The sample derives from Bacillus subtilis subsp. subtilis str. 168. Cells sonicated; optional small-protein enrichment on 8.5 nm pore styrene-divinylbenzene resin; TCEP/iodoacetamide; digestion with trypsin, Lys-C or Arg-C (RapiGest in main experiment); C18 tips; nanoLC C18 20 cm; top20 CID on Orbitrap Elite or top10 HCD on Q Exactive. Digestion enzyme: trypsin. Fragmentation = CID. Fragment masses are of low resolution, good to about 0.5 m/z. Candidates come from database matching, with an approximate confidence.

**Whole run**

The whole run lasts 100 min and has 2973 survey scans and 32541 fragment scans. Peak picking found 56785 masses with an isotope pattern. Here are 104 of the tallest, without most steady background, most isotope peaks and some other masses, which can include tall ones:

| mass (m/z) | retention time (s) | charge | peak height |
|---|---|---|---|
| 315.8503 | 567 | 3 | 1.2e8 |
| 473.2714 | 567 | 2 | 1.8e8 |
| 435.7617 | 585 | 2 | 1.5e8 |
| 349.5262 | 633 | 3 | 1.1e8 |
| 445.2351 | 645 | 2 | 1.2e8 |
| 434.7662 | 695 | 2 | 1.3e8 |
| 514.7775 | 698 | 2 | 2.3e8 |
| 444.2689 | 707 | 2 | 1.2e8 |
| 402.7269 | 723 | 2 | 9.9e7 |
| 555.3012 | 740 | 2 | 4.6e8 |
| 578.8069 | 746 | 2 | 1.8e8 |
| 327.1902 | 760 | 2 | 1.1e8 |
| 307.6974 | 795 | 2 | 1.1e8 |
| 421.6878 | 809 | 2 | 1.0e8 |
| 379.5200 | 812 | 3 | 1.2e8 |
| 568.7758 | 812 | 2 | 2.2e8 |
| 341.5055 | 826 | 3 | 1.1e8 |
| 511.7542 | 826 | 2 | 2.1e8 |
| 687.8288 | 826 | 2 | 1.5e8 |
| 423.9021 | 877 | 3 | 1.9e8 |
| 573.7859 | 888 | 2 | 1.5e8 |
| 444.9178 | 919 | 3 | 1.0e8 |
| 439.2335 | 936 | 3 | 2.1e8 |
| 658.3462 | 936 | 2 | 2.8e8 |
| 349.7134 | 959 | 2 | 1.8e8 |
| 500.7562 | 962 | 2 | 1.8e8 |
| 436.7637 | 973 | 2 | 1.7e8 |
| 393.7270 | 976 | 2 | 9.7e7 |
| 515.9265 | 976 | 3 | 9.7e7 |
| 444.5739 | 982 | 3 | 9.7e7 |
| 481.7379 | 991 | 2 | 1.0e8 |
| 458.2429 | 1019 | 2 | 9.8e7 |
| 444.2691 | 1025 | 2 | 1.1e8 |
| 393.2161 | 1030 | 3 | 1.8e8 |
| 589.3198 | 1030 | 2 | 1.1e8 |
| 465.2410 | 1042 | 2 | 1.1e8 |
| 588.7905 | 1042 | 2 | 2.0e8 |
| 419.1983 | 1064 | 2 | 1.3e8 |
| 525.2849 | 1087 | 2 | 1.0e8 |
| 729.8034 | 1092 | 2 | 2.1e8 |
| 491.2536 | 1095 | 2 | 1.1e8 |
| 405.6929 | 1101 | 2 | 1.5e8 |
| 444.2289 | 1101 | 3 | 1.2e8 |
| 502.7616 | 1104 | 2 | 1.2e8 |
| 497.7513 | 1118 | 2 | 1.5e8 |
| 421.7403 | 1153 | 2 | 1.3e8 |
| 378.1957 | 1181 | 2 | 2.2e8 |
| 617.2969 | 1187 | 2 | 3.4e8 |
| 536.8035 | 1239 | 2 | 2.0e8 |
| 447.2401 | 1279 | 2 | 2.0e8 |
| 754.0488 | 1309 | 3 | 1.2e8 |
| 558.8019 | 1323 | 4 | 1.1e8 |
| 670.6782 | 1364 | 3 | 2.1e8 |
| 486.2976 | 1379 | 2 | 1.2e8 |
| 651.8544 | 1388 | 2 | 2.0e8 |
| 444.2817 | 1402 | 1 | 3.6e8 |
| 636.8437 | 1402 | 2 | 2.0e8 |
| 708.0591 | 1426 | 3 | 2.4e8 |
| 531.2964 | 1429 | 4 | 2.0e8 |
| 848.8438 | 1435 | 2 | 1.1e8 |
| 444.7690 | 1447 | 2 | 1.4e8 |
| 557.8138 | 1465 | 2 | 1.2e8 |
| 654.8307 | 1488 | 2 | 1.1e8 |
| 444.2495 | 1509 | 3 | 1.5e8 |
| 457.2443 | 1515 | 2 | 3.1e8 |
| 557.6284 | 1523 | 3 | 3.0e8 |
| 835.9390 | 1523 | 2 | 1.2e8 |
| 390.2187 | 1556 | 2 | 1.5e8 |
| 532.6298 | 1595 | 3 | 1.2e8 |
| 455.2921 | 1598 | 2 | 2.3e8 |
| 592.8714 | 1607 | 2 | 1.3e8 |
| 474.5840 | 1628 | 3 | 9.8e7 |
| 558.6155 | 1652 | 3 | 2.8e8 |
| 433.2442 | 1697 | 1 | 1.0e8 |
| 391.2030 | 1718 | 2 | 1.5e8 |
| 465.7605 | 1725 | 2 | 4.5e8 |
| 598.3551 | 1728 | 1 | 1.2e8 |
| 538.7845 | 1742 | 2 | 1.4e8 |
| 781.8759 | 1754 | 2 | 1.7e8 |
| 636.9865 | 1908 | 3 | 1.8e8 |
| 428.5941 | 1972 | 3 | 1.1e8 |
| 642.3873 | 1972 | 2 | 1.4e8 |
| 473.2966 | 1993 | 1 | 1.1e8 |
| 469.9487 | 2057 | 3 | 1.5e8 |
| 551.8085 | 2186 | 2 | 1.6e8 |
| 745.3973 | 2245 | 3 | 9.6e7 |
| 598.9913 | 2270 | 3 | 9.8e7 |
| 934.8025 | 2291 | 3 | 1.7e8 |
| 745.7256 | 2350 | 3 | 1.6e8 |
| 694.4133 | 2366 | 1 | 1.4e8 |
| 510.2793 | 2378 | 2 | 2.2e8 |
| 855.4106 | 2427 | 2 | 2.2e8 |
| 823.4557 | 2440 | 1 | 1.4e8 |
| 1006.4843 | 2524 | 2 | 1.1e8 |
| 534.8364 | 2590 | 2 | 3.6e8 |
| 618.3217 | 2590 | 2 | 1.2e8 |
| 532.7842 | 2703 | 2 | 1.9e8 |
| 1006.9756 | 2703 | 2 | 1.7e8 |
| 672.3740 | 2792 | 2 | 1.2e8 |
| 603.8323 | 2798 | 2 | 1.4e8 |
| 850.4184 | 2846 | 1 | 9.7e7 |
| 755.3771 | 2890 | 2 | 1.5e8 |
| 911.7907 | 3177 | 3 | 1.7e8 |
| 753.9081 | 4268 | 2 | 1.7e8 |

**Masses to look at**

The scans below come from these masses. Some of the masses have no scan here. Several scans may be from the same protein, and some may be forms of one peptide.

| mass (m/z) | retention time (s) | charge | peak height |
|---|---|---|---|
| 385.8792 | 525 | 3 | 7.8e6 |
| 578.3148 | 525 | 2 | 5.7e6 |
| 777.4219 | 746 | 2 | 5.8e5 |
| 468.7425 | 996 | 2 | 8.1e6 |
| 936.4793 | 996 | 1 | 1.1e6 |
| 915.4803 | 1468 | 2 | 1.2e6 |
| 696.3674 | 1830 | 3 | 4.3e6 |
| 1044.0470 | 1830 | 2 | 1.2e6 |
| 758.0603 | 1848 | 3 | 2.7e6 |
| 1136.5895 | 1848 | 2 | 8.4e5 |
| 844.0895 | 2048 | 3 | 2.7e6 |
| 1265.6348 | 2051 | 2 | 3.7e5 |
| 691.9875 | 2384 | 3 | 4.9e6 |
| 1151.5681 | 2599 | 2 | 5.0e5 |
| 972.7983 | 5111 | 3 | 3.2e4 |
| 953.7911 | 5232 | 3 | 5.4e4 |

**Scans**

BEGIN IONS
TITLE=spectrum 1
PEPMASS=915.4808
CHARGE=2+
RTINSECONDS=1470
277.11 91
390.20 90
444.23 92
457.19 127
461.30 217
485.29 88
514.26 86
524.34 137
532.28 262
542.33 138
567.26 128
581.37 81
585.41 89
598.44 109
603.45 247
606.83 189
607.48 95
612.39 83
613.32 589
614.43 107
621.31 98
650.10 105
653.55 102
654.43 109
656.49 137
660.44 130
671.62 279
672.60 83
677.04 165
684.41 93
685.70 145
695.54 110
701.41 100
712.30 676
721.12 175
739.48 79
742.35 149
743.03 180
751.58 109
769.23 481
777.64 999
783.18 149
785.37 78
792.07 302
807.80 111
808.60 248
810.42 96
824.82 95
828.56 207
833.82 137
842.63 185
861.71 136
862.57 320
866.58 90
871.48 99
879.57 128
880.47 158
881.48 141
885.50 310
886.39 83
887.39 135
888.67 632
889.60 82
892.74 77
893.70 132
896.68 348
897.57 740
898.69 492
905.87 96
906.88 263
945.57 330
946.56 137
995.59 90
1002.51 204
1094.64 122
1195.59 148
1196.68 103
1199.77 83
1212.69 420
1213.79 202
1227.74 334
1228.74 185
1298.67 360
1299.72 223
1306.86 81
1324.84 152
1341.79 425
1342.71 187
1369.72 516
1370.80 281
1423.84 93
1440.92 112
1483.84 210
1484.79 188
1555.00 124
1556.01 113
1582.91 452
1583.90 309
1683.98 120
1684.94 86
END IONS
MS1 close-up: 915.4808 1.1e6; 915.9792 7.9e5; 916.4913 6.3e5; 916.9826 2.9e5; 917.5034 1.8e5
Peak labels: 461.30 -> y4, 532.28 -> y5 +A, 603.45 -> y6 +A, 828.56 -> y8 +PQ, 885.50 -> y9 +G, 1212.69 -> y12 +GNR, 1341.79 -> y13 +E, 671.62 -> y13^2, 1440.92 -> y14 +V, 721.12 -> y14^2, 777.64 -> y15^2 +I, 277.11 -> b2 +FE, 390.20 -> b3 +I, 945.57 -> b8, 1002.51 -> b9 +G, 1227.74 -> b11 +PQ, 1298.67 -> b12 +A, 1369.72 -> b13 +A, 1483.84 -> b14 +N, 1582.91 -> b15 +V, 792.07 -> b15^2, 1683.98 -> b16 +T, 585.41 -> y6-H2O, 1423.84 -> y14-NH3, 886.39 -> y9+i, 946.56 -> b8+i, 1213.79 -> y12+i, 1228.74 -> b11+i, 1299.72 -> b12+i, 1342.71 -> y13+i, 1370.80 -> b13+i, 1484.79 -> b14+i, 1583.90 -> b15+i, 1684.94 -> b16+i
Leading candidate: FEIVEGNRGPQAANVTK
Match probability: 0.99

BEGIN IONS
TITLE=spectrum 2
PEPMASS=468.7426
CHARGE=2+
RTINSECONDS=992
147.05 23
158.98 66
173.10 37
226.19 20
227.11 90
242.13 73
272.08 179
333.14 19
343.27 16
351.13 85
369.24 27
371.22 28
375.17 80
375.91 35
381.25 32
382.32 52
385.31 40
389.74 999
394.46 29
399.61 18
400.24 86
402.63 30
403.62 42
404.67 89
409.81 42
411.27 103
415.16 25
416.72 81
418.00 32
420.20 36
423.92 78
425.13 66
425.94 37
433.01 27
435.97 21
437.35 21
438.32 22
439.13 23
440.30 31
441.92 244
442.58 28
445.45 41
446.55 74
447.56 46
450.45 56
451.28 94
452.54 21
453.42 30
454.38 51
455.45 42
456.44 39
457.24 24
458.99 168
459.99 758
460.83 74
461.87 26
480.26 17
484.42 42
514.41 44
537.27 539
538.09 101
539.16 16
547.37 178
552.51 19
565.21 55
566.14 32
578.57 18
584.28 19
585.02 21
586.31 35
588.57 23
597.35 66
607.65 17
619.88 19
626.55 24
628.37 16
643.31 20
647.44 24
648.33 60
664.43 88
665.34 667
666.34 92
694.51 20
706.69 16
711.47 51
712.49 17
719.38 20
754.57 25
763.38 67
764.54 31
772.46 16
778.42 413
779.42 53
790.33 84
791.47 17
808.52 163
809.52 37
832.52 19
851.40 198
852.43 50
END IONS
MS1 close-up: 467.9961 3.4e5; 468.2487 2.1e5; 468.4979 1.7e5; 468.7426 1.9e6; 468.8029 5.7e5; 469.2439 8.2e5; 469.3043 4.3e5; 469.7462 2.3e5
Peak labels: 147.05 -> y1 +K, 351.13 -> y3 +GF, 537.27 -> y5 +GE, 665.34 -> y6 +Q, 778.42 -> y7 +I, 389.74 -> y7^2, 272.08 -> b3 +SAI, 400.24 -> b4 +Q, 586.31 -> b6 +GE, 643.31 -> b7 +G, 790.33 -> b8 +F, 648.33 -> y6-NH3, 440.30 -> b5-NH3, 459.99 -> precursor-H2O^2, 538.09 -> y5+i, 666.34 -> y6+i, 779.42 -> y7+i, 791.47 -> b8+i
Leading candidate: SAIQGEGFK
Match probability: 0.99

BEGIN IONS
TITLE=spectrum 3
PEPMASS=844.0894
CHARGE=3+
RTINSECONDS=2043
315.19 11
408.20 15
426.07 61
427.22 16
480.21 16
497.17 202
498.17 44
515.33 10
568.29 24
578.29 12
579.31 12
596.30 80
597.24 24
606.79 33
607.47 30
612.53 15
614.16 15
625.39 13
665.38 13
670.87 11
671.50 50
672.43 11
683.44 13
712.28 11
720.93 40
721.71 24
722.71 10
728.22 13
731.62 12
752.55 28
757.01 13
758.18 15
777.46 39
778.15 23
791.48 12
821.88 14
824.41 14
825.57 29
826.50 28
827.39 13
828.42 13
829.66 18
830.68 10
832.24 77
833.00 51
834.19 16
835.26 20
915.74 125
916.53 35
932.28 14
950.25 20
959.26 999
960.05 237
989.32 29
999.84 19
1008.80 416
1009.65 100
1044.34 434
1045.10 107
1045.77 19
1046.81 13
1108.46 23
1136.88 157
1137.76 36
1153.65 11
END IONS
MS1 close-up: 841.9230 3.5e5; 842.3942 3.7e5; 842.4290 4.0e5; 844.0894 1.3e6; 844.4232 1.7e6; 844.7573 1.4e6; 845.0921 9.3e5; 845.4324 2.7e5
Relative to scan 1, the neutral mass is about 700.30 Da heavier. The peaks in common include that scan's y13^2, y14^2 and y15^2.
Peak labels: 606.79 -> y12^2, 671.50 -> y13^2 +E, 720.93 -> y14^2 +V, 777.46 -> y15^2 +I, 915.74 -> y17^2 +FE, 959.26 -> y18^2 +S, 1008.80 -> y19^2 +V, 1044.34 -> y20^2 +A, 1108.46 -> y21^2 +Q, 1136.88 -> y22^2 +G, 426.07 -> b4-H2O, 497.17 -> b5-H2O, 596.30 -> b6-H2O, 427.22 -> b4-H2O+i
Leading candidate: EEGQAVSFEIVEGNRGPQAANVTK
Match probability: 0.99

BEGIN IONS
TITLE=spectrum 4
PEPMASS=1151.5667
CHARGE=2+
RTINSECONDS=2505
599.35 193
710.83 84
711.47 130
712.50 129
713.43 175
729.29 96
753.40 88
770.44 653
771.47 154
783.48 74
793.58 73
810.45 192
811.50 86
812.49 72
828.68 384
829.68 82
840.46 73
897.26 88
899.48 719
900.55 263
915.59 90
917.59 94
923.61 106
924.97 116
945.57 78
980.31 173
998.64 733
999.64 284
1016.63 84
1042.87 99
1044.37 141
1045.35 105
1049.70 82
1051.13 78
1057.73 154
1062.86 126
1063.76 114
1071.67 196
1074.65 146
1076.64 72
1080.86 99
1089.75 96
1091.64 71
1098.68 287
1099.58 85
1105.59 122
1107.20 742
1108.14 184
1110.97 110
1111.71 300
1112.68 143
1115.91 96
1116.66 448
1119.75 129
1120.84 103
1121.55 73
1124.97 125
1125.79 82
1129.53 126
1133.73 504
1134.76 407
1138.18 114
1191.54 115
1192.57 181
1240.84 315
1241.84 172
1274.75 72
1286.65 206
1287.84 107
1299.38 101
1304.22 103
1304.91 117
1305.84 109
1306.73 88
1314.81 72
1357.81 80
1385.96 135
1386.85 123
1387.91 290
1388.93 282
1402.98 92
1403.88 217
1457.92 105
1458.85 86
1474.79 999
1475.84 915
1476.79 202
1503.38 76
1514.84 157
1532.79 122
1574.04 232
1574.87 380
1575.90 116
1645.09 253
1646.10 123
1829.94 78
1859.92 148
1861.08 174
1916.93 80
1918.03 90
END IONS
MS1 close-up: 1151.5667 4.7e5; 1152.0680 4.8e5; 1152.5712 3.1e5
Peak labels: 599.35 -> y6, 713.43 -> y7 +N, 770.44 -> y8 +G, 899.48 -> y9 +E, 998.64 -> y10 +V, 1111.71 -> y11 +I, 1240.84 -> y12 +E, 1387.91 -> y13 +F, 1474.79 -> y14 +S, 1574.04 -> y15 +V, 1645.09 -> y16 +A, 1829.94 -> y18 +GQ, 980.31 -> y19^2 +E, 828.68 -> b8, 915.59 -> b9 +S, 1191.54 -> b11 +FE, 1304.91 -> b12 +I, 1403.88 -> b13 +V, 1532.79 -> b14 +E, 1859.92 -> b17 +GNR, 1916.93 -> b18 +G, 1107.20 -> b21^2 +PQA, 711.47 -> b7-H2O, 810.45 -> b8-H2O, 1385.96 -> b13-H2O, 1514.84 -> b14-H2O, 729.29 -> b7 or y14-H2O^2, 771.47 -> y8+i, 829.68 -> b8+i, 900.55 -> y9+i, 999.64 -> y10+i, 1112.68 -> y11+i, 1241.84 -> y12+i, 1305.84 -> b12+i, 1388.93 -> y13+i, 1475.84 -> y14+i, 1646.10 -> y16+i, 1861.08 -> b17+i, 1918.03 -> b18+i
Leading candidate: TLEEGQAVSFEIVEGNRGPQAA
Match probability: 0.99

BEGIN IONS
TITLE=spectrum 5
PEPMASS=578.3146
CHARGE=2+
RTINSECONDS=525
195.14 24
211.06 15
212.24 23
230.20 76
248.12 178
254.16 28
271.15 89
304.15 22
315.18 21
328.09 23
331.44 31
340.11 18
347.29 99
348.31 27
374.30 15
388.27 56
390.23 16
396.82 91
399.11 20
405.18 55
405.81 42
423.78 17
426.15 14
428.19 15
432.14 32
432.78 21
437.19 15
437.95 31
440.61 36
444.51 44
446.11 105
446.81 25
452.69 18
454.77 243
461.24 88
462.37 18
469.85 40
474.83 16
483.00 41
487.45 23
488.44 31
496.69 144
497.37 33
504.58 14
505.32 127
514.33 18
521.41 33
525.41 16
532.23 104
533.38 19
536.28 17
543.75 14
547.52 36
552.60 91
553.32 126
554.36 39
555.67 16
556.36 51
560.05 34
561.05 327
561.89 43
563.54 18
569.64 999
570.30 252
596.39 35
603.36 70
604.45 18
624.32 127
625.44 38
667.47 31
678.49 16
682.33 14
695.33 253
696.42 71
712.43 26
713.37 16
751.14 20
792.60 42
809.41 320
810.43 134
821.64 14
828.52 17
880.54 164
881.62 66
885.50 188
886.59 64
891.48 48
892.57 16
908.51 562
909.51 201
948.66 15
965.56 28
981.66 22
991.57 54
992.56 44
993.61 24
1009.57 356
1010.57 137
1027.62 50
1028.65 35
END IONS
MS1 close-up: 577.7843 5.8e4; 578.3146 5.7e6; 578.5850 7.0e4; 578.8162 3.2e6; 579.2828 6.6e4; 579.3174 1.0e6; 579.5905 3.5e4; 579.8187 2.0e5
Relative to scan 1, the neutral mass is about 674.33 Da lighter. Shared peaks include scan 1's y4, y5, y6 and y9. Moved by the same mass: that scan's b8 to 271.15 (b2 here), b9 to 328.09 (b3 here), b11 to 553.32 (b5 here), b12 to 624.32 (b6 here), b13 to 695.33 (b7 here).
Peak labels: 248.12 -> y2 +TK, 347.29 -> y3 +V, 461.24 -> y4 +N, 532.23 -> y5 +A, 603.36 -> y6 +A, 885.50 -> y9 +GPQ, 271.15 -> b2 +NR, 328.09 -> b3 +G, 553.32 -> b5 +PQ, 624.32 -> b6 +A, 695.33 -> b7 +A, 809.41 -> b8 +N, 908.51 -> b9 +V, 454.77 -> b9^2, 1009.57 -> b10 +T, 505.32 -> b10^2, 230.20 -> y2-H2O, 254.16 -> b2-NH3, 891.48 -> b9-NH3, 991.57 -> b10-H2O, 569.64 -> precursor-H2O^2, 462.37 -> y4+i, 533.38 -> y5+i, 554.36 -> b5+i, 604.45 -> y6+i, 625.44 -> b6+i, 696.42 -> b7+i, 886.59 -> y9+i, 892.57 -> b9-NH3+i, 909.51 -> b9+i, 1010.57 -> b10+i
Leading candidate: NRGPQAANVTK
Match probability: 0.99

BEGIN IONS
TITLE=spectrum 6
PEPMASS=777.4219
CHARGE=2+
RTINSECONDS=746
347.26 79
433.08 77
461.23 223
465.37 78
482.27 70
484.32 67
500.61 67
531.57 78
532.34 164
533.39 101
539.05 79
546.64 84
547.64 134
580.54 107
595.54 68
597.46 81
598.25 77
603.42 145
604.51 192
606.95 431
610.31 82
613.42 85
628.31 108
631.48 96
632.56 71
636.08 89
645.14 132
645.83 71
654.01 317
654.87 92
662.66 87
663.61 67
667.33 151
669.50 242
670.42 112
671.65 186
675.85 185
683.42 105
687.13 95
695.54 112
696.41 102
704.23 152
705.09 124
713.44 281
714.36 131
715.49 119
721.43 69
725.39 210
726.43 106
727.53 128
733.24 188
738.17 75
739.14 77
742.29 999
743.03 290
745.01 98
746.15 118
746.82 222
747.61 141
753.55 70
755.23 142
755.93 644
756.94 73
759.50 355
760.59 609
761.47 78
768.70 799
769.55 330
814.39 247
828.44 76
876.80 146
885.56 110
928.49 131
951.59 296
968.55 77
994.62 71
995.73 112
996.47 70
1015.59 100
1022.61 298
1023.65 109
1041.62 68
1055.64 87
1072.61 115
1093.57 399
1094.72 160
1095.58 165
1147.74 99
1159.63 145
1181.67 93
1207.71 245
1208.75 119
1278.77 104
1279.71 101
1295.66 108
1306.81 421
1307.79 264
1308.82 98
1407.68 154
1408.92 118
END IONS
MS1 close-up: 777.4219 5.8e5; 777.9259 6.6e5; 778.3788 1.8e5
Against scan 1, the neutral mass is about 276.12 Da lighter. Shared peaks include scan 1's y4, y5, y6, y8, y9 and y13^2. Moved by the same mass: scan 1's b8 to 669.50 (b6 here), b11 to 951.59 (b9 here), b12 to 1022.61 (b10 here), b13 to 1093.57 (b11 here), b14 to 1207.71 (b12 here).
Peak labels: 347.26 -> y3 +VTK, 461.23 -> y4 +N, 532.34 -> y5 +A, 603.42 -> y6 +A, 828.44 -> y8 +PQ, 885.56 -> y9 +G, 1041.62 -> y10 +R, 606.95 -> y12^2 +GN, 671.65 -> y13^2 +E, 669.50 -> b6, 951.59 -> b9 +GPQ, 1022.61 -> b10 +A, 1093.57 -> b11 +A, 1207.71 -> b12 +N, 1306.81 -> b13 +V, 654.01 -> b13^2, 1407.68 -> b14 +T, 713.44 -> y7-H2O, 994.62 -> a10, 768.70 -> precursor-H2O^2, 670.42 -> b6+i, 714.36 -> y7-H2O+i, 1023.65 -> b10+i, 1094.72 -> b11+i, 1208.75 -> b12+i, 1307.79 -> b13+i
Leading candidate: IVEGNRGPQAANVTK
Match probability: 0.99

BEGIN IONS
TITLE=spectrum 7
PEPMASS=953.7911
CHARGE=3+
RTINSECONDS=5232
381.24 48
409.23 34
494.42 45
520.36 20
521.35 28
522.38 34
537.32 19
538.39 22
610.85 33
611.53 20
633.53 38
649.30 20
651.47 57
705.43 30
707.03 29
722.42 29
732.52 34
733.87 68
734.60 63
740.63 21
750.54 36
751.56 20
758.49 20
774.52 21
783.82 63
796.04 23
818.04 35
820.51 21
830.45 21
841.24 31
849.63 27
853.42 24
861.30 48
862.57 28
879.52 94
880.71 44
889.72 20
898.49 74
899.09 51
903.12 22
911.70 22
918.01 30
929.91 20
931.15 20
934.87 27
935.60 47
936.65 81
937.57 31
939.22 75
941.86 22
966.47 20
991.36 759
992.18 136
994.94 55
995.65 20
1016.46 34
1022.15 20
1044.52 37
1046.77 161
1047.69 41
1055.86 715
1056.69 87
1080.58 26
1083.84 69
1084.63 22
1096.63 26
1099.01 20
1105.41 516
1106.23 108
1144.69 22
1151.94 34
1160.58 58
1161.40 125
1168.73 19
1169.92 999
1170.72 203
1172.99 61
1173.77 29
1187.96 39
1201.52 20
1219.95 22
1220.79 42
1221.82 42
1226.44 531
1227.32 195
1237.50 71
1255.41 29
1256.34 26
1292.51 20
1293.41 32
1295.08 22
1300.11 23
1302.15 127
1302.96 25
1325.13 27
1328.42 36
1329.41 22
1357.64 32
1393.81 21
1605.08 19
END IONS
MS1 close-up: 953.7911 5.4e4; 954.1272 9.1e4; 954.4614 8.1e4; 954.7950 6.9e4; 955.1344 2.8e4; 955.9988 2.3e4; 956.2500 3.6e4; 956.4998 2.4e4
Peak labels: 537.32 -> y5, 849.63 -> y8 +AIQ, 936.65 -> y9 +S, 1083.84 -> y10 +F, 1220.79 -> y11 +H, 841.24 -> y15^2, 991.36 -> y18^2 +GQD, 1055.86 -> y19^2 +E, 1105.41 -> y20^2 +V, 1169.92 -> y21^2 +E, 1226.44 -> y22^2 +I, 1328.42 -> y24^2 +GF, 409.23 -> b4, 522.38 -> b5 +I, 651.47 -> b6 +E, 750.54 -> b7 +V, 879.52 -> b8 +E, 1393.81 -> b13, 820.51 -> b15^2 +FV, 1255.41 -> b23^2, 520.36 -> y5-NH3, 732.52 -> b7-H2O, 1046.77 -> y19-H2O^2 or b10-H2O, 751.56 -> b7+i, 880.71 -> b8+i, 937.57 -> y9+i
Leading candidate: GFGFIEVEGQDDVFVHFSAIQGEGFK
Match probability: 0.99

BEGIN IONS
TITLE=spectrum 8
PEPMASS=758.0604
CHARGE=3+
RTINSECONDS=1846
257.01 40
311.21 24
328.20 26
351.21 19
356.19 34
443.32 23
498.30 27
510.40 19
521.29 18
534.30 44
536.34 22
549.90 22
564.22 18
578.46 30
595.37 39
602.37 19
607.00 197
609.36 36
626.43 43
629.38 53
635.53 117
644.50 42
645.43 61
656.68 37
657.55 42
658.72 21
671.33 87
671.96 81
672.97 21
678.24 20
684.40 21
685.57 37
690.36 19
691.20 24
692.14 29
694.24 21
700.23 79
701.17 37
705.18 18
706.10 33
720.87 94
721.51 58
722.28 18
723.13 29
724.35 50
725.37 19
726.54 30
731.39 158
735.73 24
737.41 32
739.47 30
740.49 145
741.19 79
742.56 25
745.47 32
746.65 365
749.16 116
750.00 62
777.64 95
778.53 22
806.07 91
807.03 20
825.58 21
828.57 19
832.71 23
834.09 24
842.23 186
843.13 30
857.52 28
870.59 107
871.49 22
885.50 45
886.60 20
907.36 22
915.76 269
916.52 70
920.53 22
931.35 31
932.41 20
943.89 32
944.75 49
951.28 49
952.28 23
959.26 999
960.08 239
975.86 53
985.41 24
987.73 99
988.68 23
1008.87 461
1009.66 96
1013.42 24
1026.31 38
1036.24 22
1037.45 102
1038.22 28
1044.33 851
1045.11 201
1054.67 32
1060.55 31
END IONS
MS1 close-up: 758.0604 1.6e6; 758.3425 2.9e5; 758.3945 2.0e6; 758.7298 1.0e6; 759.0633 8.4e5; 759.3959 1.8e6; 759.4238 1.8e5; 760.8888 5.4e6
Compared with scan 3, this peptide measures about 258.09 Da lighter. Shared peaks include that scan's y12^2, y13^2, y14^2, y15^2, y17^2, y18^2, y19^2 and y20^2.
Peak labels: 731.39 -> y7, 885.50 -> y9 +GP, 607.00 -> y12^2 +GNR, 671.33 -> y13^2 +E, 720.87 -> y14^2 +V, 777.64 -> y15^2 +I, 842.23 -> y16^2 +E, 915.76 -> y17^2 +F, 959.26 -> y18^2 +S, 1008.87 -> y19^2 +V, 1044.33 -> y20^2 +A, 356.19 -> b4, 1060.55 -> b10, 886.60 -> y9+i
Leading candidate: GQAVSFEIVEGNRGPQAANVTK
Match probability: 0.99

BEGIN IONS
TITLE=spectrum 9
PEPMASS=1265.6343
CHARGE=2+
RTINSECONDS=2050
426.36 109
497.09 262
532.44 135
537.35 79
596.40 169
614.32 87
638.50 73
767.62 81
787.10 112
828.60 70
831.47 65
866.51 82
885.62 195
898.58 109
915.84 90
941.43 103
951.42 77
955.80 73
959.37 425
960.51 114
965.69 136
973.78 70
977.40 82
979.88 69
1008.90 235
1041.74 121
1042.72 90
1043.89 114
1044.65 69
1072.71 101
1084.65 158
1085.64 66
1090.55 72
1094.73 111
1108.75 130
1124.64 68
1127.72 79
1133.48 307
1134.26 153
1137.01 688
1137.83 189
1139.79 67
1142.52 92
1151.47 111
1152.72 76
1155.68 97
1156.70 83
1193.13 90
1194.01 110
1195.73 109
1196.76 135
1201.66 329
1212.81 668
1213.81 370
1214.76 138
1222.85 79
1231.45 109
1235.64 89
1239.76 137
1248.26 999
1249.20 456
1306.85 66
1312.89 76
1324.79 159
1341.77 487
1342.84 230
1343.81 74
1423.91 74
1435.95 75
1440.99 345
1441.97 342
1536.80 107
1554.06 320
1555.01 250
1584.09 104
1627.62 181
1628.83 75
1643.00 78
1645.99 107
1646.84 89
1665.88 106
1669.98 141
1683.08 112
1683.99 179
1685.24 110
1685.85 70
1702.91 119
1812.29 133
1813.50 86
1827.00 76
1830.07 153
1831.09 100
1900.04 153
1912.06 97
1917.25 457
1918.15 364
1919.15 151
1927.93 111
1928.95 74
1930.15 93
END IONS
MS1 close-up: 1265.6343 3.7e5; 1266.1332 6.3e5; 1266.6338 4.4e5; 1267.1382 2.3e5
Same neutral mass as scan 3, in a different charge state and at about the same time. The peaks in common include that scan's y17^2, y18^2, y19^2 and y22^2.
Peak labels: 532.44 -> y5, 828.60 -> y8 +PQA, 885.62 -> y9 +G, 1041.74 -> y10 +R, 1155.68 -> y11 +N, 1212.81 -> y12 +G, 1341.77 -> y13 +E, 1440.99 -> y14 +V, 1554.06 -> y15 +I, 1683.08 -> y16 +E, 1830.07 -> y17 +F, 915.84 -> y17^2, 1917.25 -> y18 +S, 959.37 -> y18^2, 1008.90 -> y19^2 +V, 1137.01 -> y22^2 +GQA, 614.32 -> b6, 977.40 -> b9 +SFE, 1090.55 -> b10 +I, 1645.99 -> b15, 1702.91 -> b16 +G, 1927.93 -> b18 +PQ, 1195.73 -> y12-NH3, 1324.79 -> y13-NH3, 1423.91 -> y14-NH3, 1127.72 -> y22-H2O^2, 426.36 -> b4-H2O, 596.40 -> b6-H2O, 831.47 -> b8-NH3, 1072.71 -> b10-H2O, 1685.85 -> b16-NH3, 1900.04 -> y18-NH3 or a18, 1042.72 -> y10+i, 1156.70 -> y11+i, 1213.81 -> y12+i, 1342.84 -> y13+i, 1441.97 -> y14+i, 1555.01 -> y15+i, 1646.84 -> b15+i, 1831.09 -> y17+i, 1918.15 -> y18+i, 1928.95 -> b18+i
Leading candidate: EEGQAVSFEIVEGNRGPQAANVTK
Match probability: 0.99

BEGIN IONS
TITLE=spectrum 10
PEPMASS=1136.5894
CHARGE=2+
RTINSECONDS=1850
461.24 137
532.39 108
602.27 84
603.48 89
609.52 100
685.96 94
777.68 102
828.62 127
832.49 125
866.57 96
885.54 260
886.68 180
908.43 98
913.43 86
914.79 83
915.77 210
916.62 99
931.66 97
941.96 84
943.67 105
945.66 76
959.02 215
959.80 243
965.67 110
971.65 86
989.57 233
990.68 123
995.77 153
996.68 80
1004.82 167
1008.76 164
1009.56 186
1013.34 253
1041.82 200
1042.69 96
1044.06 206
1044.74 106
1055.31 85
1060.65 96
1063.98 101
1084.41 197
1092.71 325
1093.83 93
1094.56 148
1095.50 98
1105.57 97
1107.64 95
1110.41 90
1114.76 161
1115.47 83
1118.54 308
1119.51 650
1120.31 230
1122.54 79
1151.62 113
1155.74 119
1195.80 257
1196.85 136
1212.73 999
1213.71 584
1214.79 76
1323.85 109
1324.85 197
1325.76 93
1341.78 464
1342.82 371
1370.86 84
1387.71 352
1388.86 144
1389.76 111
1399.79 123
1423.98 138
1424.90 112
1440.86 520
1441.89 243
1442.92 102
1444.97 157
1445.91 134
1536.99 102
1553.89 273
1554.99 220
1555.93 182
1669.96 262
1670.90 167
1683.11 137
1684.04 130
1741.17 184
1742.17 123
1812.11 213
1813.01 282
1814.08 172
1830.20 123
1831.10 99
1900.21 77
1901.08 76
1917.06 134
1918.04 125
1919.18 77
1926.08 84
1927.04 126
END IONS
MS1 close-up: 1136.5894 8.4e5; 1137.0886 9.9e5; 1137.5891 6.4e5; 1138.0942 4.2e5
Same neutral mass as scan 8, in a different charge state and at about the same time. Shared peaks include that scan's b10, y9, y15^2, y17^2 and y19^2.
Peak labels: 461.24 -> y4, 532.39 -> y5 +A, 603.48 -> y6 +A, 828.62 -> y8 +PQ, 885.54 -> y9 +G, 1155.74 -> y11 +NR, 1212.73 -> y12 +G, 1341.78 -> y13 +E, 1440.86 -> y14 +V, 1553.89 -> y15 +I, 777.68 -> y15^2, 915.77 -> y17^2 +FE, 1917.06 -> y18 +S, 1008.76 -> y19^2 +V, 832.49 -> b8, 931.66 -> b9 +V, 1060.65 -> b10 +E, 1387.71 -> b13 +GNR, 1669.96 -> b16 +GPQ, 1926.08 -> b19 +AAN, 1813.01 -> y17-NH3, 1900.21 -> y18-NH3, 1812.11 -> b18 or y17-H2O, 886.68 -> y9+i, 1213.71 -> y12+i, 1342.82 -> y13+i, 1388.86 -> b13+i, 1441.89 -> y14+i, 1554.99 -> y15+i, 1670.90 -> b16+i, 1814.08 -> y17-NH3+i, 1901.08 -> y18-NH3+i, 1918.04 -> y18+i
Leading candidate: GQAVSFEIVEGNRGPQAANVTK
Match probability: 0.99

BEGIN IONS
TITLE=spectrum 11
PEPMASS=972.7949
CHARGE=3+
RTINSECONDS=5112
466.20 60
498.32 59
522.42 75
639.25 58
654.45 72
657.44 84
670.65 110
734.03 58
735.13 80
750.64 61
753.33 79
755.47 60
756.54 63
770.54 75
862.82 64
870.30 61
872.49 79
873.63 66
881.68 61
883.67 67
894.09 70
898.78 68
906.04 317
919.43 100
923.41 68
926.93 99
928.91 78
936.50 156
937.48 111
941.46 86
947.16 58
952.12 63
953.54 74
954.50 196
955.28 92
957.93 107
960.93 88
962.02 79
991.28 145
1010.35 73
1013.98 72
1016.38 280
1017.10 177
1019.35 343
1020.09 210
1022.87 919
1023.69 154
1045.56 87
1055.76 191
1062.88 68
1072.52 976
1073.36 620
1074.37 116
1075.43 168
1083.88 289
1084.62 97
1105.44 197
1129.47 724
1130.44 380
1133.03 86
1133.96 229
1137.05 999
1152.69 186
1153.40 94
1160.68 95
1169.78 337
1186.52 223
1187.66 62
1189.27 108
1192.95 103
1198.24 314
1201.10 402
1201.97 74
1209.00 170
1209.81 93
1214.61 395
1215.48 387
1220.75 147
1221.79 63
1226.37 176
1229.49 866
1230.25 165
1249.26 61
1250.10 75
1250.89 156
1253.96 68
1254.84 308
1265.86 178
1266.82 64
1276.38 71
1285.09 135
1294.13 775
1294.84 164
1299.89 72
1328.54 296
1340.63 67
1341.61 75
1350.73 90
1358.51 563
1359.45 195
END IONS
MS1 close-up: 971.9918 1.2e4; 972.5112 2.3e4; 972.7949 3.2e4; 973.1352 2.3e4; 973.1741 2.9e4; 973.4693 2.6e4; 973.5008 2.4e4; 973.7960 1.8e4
Peak labels: no ion series assigned
Leading candidate: unassigned

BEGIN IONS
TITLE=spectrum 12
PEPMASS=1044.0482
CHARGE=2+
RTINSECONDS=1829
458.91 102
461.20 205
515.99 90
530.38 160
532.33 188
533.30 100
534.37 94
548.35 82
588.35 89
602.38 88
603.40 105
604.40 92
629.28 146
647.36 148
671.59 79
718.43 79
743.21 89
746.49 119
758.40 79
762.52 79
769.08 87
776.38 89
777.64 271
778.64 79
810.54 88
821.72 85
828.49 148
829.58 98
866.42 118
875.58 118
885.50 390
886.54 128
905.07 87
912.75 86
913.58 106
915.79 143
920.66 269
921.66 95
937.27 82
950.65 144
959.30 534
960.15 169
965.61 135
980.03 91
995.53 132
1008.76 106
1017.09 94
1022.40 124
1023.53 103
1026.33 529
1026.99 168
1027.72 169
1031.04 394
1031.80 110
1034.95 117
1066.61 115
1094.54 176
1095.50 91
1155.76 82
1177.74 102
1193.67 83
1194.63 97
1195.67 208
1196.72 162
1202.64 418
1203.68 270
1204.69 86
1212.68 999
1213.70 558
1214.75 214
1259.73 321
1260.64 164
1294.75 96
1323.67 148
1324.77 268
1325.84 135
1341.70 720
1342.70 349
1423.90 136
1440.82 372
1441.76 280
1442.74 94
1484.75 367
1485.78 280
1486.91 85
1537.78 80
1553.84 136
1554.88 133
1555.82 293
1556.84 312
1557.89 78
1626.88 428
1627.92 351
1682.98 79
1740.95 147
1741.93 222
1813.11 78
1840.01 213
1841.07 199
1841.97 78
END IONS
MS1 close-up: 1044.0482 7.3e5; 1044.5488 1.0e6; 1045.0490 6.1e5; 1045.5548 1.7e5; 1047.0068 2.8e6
Against scan 8, the neutral mass is about 185.08 Da lighter. Shared peaks include that scan's y9, y13^2, y15^2, y18^2 and y19^2. Shifted by that mass: that scan's b10 to 875.58 (b8 here).
Peak labels: 461.20 -> y4, 532.33 -> y5 +A, 603.40 -> y6 +A, 828.49 -> y8 +PQ, 885.50 -> y9 +G, 1155.76 -> y11 +NR, 1212.68 -> y12 +G, 1341.70 -> y13 +E, 671.59 -> y13^2, 1440.82 -> y14 +V, 1553.84 -> y15 +I, 777.64 -> y15^2, 1682.98 -> y16 +E, 959.30 -> y18^2 +SF, 1008.76 -> y19^2 +V, 647.36 -> b6, 746.49 -> b7 +V, 875.58 -> b8 +E, 1202.64 -> b11 +GNR, 1259.73 -> b12 +G, 1484.75 -> b14 +PQ, 1555.82 -> b15 +A, 1626.88 -> b16 +A, 1740.95 -> b17 +N, 1840.01 -> b18 +V, 1194.63 -> y12-H2O, 1195.67 -> y12-NH3, 1323.67 -> y13-H2O, 1813.11 -> y17-NH3, 629.28 -> b6-H2O, 1537.78 -> b15-H2O, 718.43 -> a7, 1034.95 -> precursor-H2O^2, 829.58 -> y8+i, 886.54 -> y9+i, 1196.72 -> y12-NH3+i, 1203.68 -> b11+i, 1213.70 -> y12+i, 1260.64 -> b12+i, 1342.70 -> y13+i, 1441.76 -> y14+i, 1485.78 -> b14+i, 1554.88 -> y15+i, 1556.84 -> b15+i, 1627.92 -> b16+i, 1841.07 -> b18+i
Leading candidate: AVSFEIVEGNRGPQAANVTK
Match probability: 0.99

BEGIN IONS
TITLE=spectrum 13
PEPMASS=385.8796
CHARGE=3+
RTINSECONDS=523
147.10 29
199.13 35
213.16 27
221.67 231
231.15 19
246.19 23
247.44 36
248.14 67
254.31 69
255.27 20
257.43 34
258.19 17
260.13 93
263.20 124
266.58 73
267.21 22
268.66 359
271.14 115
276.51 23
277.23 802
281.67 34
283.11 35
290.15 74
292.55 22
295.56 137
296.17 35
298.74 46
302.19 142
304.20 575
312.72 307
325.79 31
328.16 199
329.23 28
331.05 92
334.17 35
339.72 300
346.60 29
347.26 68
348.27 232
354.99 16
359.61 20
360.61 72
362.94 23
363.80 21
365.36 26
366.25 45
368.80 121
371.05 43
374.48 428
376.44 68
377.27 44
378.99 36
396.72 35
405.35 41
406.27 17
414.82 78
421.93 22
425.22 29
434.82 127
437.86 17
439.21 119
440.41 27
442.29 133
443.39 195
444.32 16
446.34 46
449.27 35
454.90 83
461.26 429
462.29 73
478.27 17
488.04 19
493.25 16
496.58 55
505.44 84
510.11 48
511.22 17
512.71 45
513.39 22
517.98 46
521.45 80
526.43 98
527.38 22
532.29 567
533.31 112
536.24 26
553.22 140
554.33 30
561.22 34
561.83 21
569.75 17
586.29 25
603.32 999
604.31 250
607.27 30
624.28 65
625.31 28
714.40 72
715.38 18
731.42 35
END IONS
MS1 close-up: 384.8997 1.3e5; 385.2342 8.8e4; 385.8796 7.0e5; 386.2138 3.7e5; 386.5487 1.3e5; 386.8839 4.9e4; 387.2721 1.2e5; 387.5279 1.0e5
The same neutral mass as scan 5, at another charge and at about the same time. Shared peaks include scan 5's b6, b9^2, b10^2, y2, y3, y4, y5 and y6.
Peak labels: 147.10 -> y1 +K, 248.14 -> y2 +T, 347.26 -> y3 +V, 461.26 -> y4 +N, 532.29 -> y5 +A, 603.32 -> y6 +A, 302.19 -> y6^2, 731.42 -> y7 +Q, 443.39 -> y9^2 +GP, 271.14 -> b2 +NR, 328.16 -> b3 +G, 425.22 -> b4 +P, 553.22 -> b5 +Q, 277.23 -> b5^2, 624.28 -> b6 +A, 312.72 -> b6^2, 348.27 -> b7^2 +A, 454.90 -> b9^2 +NV, 505.44 -> b10^2 +T, 462.29 -> y4+i, 533.31 -> y5+i, 554.33 -> b5+i, 604.31 -> y6+i, 625.31 -> b6+i
Leading candidate: NRGPQAANVTK
Match probability: 0.99

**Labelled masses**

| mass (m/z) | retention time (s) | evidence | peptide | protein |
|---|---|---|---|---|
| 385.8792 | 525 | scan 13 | NRGPQAANVTK | cspB |
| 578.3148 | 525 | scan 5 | NRGPQAANVTK | cspB |
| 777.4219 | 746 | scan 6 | IVEGNRGPQAANVTK | cspB |
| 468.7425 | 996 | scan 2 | SAIQGEGFK | cspB |
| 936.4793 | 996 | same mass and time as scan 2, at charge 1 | SAIQGEGFK | cspB |
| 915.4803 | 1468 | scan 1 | FEIVEGNRGPQAANVTK | cspB |
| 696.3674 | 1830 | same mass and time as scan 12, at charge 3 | AVSFEIVEGNRGPQAANVTK | cspB |
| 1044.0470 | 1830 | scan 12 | AVSFEIVEGNRGPQAANVTK | cspB |
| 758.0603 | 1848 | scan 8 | GQAVSFEIVEGNRGPQAANVTK | cspB |
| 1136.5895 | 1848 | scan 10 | GQAVSFEIVEGNRGPQAANVTK | cspB |
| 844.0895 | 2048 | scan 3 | EEGQAVSFEIVEGNRGPQAANVTK | cspB |
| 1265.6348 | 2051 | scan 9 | EEGQAVSFEIVEGNRGPQAANVTK | cspB |
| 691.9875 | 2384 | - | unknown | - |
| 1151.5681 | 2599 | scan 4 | TLEEGQAVSFEIVEGNRGPQAA | cspB |
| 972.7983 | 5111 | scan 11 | unknown | - |
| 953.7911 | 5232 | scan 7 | GFGFIEVEGQDDVFVHFSAIQGEGFK | cspB |

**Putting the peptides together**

- Scans 1, 2, 3, 4, 5, 6, 7, 8, 9, 10, 12 and 13: 9 peptides of Cold shock protein CspB (cspB, P32081). These scans cover residues 14-65 of its 67 residues.